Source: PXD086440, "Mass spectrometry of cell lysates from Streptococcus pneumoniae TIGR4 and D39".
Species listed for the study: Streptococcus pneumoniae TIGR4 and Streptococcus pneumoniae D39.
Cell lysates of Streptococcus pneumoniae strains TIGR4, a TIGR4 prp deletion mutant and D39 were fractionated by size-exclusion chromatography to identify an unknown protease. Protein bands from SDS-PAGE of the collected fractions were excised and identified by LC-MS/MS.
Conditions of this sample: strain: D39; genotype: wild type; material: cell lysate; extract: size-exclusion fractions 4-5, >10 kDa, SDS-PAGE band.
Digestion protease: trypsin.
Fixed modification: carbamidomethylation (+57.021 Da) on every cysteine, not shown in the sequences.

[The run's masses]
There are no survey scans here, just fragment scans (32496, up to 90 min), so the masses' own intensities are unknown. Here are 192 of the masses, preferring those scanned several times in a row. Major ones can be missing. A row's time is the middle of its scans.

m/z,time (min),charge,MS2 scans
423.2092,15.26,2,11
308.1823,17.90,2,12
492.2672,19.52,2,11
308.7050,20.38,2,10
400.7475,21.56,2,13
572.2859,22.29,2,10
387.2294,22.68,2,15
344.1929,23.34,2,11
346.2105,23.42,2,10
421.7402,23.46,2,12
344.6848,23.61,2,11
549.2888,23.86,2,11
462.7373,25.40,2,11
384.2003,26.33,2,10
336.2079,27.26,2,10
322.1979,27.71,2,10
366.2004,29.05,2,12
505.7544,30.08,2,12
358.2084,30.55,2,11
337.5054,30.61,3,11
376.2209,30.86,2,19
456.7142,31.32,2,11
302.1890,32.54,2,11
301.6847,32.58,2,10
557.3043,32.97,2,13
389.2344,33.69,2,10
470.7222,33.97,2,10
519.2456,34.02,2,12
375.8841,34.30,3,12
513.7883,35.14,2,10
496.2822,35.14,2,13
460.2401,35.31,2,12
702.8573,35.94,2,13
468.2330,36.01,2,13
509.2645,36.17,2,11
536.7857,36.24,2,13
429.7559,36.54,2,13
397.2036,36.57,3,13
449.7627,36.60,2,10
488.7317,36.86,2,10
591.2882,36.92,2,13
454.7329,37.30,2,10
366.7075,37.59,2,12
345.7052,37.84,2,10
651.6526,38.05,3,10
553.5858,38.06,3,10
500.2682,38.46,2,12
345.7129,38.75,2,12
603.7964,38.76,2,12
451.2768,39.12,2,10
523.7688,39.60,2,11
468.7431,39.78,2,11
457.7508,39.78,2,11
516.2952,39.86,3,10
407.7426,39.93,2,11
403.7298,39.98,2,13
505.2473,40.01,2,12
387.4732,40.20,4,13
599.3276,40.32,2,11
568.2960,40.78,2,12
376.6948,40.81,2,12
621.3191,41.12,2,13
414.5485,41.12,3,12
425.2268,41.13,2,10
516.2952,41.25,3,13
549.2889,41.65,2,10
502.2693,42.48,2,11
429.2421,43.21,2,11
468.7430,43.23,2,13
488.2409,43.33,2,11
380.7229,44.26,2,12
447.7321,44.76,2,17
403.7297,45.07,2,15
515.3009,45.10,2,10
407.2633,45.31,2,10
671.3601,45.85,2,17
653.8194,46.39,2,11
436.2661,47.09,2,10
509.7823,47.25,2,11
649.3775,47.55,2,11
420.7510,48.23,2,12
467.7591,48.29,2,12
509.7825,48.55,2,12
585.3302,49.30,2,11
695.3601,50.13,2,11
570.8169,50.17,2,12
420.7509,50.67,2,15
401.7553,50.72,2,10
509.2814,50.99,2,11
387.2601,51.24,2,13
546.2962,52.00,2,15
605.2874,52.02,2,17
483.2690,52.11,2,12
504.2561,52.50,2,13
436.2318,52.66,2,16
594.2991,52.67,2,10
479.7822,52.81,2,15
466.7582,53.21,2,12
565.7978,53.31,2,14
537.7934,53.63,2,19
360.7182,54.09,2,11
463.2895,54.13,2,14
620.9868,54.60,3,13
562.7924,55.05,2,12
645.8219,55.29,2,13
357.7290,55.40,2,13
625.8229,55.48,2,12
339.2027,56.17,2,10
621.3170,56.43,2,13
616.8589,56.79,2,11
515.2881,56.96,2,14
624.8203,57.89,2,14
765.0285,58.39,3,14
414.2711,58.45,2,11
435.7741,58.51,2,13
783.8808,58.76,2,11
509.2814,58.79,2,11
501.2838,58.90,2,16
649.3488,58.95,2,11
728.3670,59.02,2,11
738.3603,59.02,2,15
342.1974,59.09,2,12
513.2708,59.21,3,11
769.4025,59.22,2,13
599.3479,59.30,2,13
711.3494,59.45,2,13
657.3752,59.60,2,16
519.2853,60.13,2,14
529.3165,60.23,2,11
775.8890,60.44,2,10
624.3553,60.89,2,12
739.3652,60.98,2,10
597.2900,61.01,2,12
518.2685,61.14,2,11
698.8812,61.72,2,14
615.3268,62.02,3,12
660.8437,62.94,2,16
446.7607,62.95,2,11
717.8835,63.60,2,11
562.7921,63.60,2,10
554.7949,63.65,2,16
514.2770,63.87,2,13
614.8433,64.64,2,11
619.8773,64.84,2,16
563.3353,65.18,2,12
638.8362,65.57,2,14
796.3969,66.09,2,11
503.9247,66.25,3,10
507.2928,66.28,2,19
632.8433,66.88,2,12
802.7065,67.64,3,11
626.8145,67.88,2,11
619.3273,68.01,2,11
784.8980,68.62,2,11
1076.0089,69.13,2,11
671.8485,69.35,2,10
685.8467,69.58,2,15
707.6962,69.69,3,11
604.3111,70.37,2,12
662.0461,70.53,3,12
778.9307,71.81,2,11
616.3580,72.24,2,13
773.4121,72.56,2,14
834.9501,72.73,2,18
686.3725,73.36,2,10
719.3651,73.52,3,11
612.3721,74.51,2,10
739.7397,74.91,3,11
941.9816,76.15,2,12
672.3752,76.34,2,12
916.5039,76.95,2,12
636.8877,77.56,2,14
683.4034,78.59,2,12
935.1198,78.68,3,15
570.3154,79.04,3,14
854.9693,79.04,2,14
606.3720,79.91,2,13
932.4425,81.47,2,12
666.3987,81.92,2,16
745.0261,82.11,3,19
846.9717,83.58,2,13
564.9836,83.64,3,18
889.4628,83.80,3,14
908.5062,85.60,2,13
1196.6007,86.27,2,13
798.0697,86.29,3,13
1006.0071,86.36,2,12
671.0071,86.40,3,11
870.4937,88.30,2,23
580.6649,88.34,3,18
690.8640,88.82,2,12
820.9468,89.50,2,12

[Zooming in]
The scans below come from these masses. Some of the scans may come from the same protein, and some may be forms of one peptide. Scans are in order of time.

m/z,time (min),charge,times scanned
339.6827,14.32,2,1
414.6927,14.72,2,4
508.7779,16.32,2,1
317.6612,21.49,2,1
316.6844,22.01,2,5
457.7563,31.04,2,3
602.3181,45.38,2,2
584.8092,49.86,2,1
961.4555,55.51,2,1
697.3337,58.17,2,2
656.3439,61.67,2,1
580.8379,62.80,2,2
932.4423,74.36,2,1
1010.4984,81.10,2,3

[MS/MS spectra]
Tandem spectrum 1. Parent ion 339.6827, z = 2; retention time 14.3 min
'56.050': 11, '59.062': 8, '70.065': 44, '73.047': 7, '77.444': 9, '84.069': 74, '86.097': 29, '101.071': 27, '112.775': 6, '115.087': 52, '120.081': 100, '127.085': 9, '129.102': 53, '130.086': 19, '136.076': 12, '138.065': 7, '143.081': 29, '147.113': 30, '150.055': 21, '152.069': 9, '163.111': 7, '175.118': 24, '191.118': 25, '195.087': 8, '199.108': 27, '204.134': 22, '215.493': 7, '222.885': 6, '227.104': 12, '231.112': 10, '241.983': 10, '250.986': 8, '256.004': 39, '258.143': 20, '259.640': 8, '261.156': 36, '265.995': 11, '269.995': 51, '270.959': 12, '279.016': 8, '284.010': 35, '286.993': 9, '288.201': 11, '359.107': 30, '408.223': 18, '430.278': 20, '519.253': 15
Peaks accounted for: 147.11 [y1 +K], 204.13 [y2 +G], 261.16 [y3 +G], 408.22 [y4 +F], 143.08 [b2 +AA], 129.10 [y1-H2O], 130.09 [y1-NH3], 519.25 [y5-NH3], 115.09 [a2], 101.07 [imm. Q], 120.08 [imm. F]
Possible identities:
1) AAQFGGK (98%)
Protein: Dihydrolipoyl dehydrogenase (SP_1161, A0A0H2UQ86)

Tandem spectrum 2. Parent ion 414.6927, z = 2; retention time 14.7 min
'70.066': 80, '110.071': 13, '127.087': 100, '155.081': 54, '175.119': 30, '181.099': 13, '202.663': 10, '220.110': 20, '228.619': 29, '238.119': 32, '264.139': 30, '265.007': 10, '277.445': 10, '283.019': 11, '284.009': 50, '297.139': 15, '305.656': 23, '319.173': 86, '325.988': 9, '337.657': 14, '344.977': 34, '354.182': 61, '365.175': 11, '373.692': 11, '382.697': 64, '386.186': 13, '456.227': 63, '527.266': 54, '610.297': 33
Peaks accounted for: 175.12 [y1 +R], 319.17 [y3 +GS], 456.23 [y4 +H], 228.62 [y4^2], 527.27 [y5 +A], 264.14 [y5^2], 337.66 [y6^2 +M(ox)], 386.19 [y7^2 +P], 155.08 [b2 +GP], 220.11 [y4-NH3^2], 305.66 [y6-CH4SO^2], 354.18 [y7-CH4SO^2], 238.12 [b3-CH4SO], 127.09 [a2], 382.70 [precursor-CH4SO^2], 70.07 [imm. P], 110.07 [imm. H]
Possible identities:
1) GPM(ox)AHGSR (99%)
Protein: Large ribosomal subunit protein uL3 (rplC, Q04MN6)

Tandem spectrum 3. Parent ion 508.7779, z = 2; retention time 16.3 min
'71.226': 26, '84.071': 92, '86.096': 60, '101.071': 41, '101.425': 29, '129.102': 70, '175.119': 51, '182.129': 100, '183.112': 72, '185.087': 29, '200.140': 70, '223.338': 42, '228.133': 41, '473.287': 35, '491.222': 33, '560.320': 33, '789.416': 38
Peaks accounted for: 175.12 [y1 +R], 473.29 [y4 +QAV], 560.32 [y5 +S], 789.42 [y7 +QT], 228.13 [b2 +QV], 101.07 [a1], 200.14 [a2]
Possible identities:
1) QVQTSQAVR (99%)
Protein: ATP-dependent helicase/nuclease subunit A (addA, Q04KF8)

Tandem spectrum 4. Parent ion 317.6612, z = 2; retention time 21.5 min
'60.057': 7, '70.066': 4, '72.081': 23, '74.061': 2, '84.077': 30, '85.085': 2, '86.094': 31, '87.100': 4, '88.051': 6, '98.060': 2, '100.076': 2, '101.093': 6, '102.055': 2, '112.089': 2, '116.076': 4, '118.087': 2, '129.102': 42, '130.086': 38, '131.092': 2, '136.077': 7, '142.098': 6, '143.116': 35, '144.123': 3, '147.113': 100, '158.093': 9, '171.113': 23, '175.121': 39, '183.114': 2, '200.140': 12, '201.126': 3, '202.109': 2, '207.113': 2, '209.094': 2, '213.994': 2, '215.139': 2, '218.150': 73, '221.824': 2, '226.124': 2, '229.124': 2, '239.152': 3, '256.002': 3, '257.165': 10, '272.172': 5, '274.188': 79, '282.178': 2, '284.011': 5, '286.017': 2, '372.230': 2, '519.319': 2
Peaks accounted for: -
Possible identities: unidentified

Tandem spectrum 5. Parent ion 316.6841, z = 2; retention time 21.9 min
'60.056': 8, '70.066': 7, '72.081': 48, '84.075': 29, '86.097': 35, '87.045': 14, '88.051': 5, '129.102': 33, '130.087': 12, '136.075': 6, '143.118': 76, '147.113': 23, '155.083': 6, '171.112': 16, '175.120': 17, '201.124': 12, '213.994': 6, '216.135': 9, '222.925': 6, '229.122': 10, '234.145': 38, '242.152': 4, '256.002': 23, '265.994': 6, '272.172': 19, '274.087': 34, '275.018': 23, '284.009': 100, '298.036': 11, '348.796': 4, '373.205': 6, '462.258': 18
Peaks accounted for: -
Possible identities: unknown

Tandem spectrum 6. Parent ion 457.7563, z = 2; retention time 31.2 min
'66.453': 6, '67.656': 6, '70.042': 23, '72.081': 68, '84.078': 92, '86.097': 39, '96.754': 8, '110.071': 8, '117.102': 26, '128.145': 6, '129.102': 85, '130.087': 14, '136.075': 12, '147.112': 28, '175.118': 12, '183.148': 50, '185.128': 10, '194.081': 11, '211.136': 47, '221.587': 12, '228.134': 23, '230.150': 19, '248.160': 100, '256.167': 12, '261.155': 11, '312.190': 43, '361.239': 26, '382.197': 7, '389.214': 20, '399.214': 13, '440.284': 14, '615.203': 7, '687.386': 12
Peaks accounted for: 147.11 [y1 +K], 261.16 [y2 +N], 389.21 [y4 +GA], 687.39 [y7 +ANI], 228.13 [b2 +VQ], 129.10 [y1-H2O], 130.09 [y1-NH3], 72.08 [imm. V], 86.10 [imm. L/I]
Possible identities:
1) VQANIGANK (98%)
Protein: Beta-ketoacyl-[acyl-carrier-protein] synthase III (fabH, Q04M58)

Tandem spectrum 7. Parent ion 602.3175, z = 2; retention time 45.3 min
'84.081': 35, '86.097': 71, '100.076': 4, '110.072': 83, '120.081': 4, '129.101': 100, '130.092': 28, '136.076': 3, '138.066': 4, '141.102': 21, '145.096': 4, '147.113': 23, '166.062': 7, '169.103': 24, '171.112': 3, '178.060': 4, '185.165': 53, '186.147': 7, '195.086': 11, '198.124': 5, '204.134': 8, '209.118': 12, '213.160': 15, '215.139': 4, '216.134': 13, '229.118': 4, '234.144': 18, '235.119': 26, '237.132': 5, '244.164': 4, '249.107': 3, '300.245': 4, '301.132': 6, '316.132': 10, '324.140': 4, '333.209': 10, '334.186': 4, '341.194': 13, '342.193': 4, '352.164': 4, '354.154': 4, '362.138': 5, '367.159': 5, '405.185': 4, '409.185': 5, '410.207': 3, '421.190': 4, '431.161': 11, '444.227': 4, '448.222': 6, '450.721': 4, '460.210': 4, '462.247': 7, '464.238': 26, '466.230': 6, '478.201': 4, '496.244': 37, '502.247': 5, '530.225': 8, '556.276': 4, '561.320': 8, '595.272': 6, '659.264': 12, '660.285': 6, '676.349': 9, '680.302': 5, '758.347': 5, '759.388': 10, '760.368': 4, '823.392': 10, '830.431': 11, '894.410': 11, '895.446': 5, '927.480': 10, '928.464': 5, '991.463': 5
Peaks accounted for: 147.11 [y1 +K], 234.14 [y2 +S], 333.21 [y3 +V], 462.25 [y4 +E], 561.32 [y5 +V], 676.35 [y6 +D], 823.39 [y7 +M(ox)], 894.41 [y8 +A], 991.46 [y9 +P], 496.24 [y9^2], 213.16 [b2 +IV], 129.10 [y1-H2O], 216.13 [y2-H2O], 759.39 [y7-CH4SO], 927.48 [y9-CH4SO], 464.24 [y9-CH4SO^2], 185.17 [a2], 316.13 [int(PAM(ox))], 362.14 [int(M(ox)DV)], 431.16 [int(PAM(ox)D)], 530.23 [int(PAM(ox)DV)], 659.26 [int(PAM(ox)DVE)], 84.08 [imm. K-NH3], 86.10 [imm. L/I]
Possible identities:
1) IVPAM(ox)DVEVSK (99%)
Protein: Dihydrolipoyl dehydrogenase (SP_1161, A0A0H2UQ86)

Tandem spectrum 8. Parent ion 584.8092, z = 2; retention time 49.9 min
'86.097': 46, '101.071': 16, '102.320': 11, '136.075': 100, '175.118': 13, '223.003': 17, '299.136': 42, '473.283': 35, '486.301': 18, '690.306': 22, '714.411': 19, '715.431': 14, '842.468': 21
Peaks accounted for: 175.12 [y1 +R], 473.28 [y4 +AIN], 842.47 [y7 +QQI], 299.14 [a2], 86.10 [imm. L/I], 101.07 [imm. Q], 136.08 [imm. Y]
Possible identities:
1) YYQQIAINR (90%)
Protein: Type I restriction-modification system, R subunit (hsdR, A0A0H2ZM06)

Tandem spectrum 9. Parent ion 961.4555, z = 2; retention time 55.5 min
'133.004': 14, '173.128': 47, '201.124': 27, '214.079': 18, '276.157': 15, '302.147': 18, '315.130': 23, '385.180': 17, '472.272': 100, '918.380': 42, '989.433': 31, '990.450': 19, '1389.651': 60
Peaks accounted for: 276.16 [y2 +EK], 472.27 [y4 +PV], 989.43 [y9], 1389.65 [y13], 201.12 [b2 +TV], 173.13 [a2], 302.15 [int(PGF)]
Possible identities:
1) TVSGSTPGFVSEEGDPVEK (90%)
Protein: Type I restriction-modification system, R subunit (hsdR, A0A0H2ZM06)

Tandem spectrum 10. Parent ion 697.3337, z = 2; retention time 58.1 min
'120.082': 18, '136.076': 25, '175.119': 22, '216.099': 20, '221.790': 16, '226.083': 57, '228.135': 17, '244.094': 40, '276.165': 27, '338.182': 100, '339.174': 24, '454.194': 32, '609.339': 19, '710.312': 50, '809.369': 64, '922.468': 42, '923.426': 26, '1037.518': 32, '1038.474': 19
Peaks accounted for: 175.12 [y1 +R], 338.18 [y2 +Y], 710.31 [y5 +QED], 809.37 [y6 +V], 922.47 [y7 +L], 244.09 [b2 +EN], 226.08 [b2-H2O], 454.19 [b4-H2O], 1038.47 [b9-H2O], 216.10 [a2], 228.14 [int(NL)], 136.08 [imm. Y]
Possible identities:
1) ENLDLVQEDYR (99%)
Protein: Type I restriction-modification system, R subunit (hsdR, A0A0H2ZM06)

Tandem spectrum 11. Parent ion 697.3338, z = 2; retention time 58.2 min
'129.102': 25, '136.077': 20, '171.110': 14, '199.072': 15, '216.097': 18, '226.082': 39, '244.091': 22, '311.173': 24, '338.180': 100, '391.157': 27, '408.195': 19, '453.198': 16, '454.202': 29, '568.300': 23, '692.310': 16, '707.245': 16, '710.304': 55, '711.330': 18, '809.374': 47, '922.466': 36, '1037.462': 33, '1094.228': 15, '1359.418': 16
The same precursor as scan 10 and at about the same time. Shared peaks include that scan's b2, y2, y5, y6 and y7.
Peaks accounted for: 338.18 [y2 +YR], 710.30 [y5 +QED], 809.37 [y6 +V], 922.47 [y7 +L], 244.09 [b2 +EN], 226.08 [b2-H2O], 216.10 [a2], 136.08 [imm. Y]
Possible identities:
1) ENLDLVQEDYR (99%)
Protein: Type I restriction-modification system, R subunit (hsdR, A0A0H2ZM06)

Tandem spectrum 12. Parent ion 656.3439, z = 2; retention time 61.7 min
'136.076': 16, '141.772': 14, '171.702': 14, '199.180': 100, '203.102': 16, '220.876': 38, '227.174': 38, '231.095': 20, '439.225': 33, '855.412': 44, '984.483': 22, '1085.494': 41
Peaks accounted for: 439.23 [y3 +YTR], 855.41 [y7], 1085.49 [y9 +TE], 227.17 [b2 +LI], 199.18 [a2], 203.10 [int(TE-CO)], 231.10 [int(TE)], 136.08 [imm. Y]
Possible identities:
1) LITESLTDYTR (90%)
Protein: Type I restriction-modification system, R subunit (hsdR, A0A0H2ZM06)

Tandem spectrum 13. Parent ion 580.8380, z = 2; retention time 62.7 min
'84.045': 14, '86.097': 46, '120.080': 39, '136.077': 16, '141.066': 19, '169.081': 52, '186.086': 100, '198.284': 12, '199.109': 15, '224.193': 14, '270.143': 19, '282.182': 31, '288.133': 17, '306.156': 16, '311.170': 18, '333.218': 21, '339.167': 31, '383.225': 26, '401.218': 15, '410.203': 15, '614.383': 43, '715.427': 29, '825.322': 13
Peaks accounted for: 333.22 [y3 +VSK], 614.38 [y6 +PAI], 715.43 [y7 +T], 186.09 [b2 +AN], 199.11 [int(TP)], 270.14 [int(TPA)], 282.18 [int(PAI)], 86.10 [imm. L/I], 120.08 [imm. F]
Possible identities:
1) ANFITPAIVSK (90%)
Protein: Type I restriction-modification system, R subunit (hsdR, A0A0H2ZM06)

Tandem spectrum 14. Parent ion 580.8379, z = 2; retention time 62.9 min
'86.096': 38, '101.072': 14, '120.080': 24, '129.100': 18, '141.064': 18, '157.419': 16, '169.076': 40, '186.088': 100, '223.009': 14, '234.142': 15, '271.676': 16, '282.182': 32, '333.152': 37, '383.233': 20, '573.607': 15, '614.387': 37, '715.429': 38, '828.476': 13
The same precursor as scan 13 and at about the same time. The peaks in common include scan 13's b2, y6 and y7.
Peaks accounted for: 234.14 [y2 +SK], 614.39 [y6], 715.43 [y7 +T], 186.09 [b2 +AN], 333.15 [b3 +F], 828.48 [b8], 129.10 [y1-H2O], 282.18 [int(PAI)], 86.10 [imm. L/I], 120.08 [imm. F]
Possible identities:
1) ANFITPAIVSK (99%)
Protein: Type I restriction-modification system, R subunit (hsdR, A0A0H2ZM06)

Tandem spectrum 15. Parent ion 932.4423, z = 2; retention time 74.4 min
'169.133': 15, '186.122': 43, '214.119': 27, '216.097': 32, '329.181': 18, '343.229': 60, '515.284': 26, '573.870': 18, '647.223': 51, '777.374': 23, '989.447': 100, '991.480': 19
Peaks accounted for: 343.23 [y3 +PVK], 515.28 [y5 +GD], 777.37 [y7 +FD], 989.45 [y9 +PD], 214.12 [b2 +NV], 186.12 [a2], 216.10 [int(TN)], 329.18 [int(TNL)], 647.22 [int(PDFDGD)]
Possible identities:
1) NVTNLFADPDFDGDPVK (90%)
Protein: Type I restriction-modification system, R subunit (hsdR, A0A0H2ZM06)

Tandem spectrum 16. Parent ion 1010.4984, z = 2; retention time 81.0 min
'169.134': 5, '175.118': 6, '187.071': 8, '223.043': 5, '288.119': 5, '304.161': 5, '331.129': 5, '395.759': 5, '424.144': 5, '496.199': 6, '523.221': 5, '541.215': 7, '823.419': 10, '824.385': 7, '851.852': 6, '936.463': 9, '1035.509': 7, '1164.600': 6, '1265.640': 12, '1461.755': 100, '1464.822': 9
Peaks accounted for: 175.12 [y1 +R], 304.16 [y2 +E], 936.46 [y8], 1164.60 [y10 +EV], 1265.64 [y11 +T], 1461.76 [y13 +PV], 541.22 [b6-H2O], 187.07 [int(GE)], 288.12 [int(GET)]
Possible identities:
1) GDGETVPVTEVIGYLGEER (90%)
Protein: Dihydrolipoyl dehydrogenase (SP_1161, A0A0H2UQ86)

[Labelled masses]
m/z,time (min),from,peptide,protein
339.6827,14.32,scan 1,AAQFGGK,Dihydrolipoyl dehydrogenase (A0A0H2UQ86)
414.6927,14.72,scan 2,GPM(ox)AHGSR,rplC
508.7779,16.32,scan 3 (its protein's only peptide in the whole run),QVQTSQAVR,addA (rests on one peptide)
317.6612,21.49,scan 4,unlabelled,-
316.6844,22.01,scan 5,unlabelled,-
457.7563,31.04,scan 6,VQANIGANK,fabH
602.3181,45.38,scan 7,IVPAM(ox)DVEVSK,Dihydrolipoyl dehydrogenase (A0A0H2UQ86)
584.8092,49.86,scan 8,YYQQIAINR,hsdR
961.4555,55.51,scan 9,TVSGSTPGFVSEEGDPVEK,hsdR
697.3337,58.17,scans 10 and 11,ENLDLVQEDYR,hsdR
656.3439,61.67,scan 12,LITESLTDYTR,hsdR
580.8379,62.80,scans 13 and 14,ANFITPAIVSK,hsdR
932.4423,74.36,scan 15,NVTNLFADPDFDGDPVK,hsdR
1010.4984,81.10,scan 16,GDGETVPVTEVIGYLGEER,Dihydrolipoyl dehydrogenase (A0A0H2UQ86)

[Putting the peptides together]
- Scans 1, 7 and 16: 3 peptides of Dihydrolipoyl dehydrogenase (SP_1161, A0A0H2UQ86). These scans cover residues 62-80, 130-136 and 313-323 of its 567 residues.
- Scans 8, 9, 10, 11, 12, 13, 14 and 15: 6 peptides of Type I restriction-modification system, R subunit (hsdR, A0A0H2ZM06). These scans cover residues 18-28, 171-179, 451-461, 547-563, 571-589 and 613-623 of its 777 residues.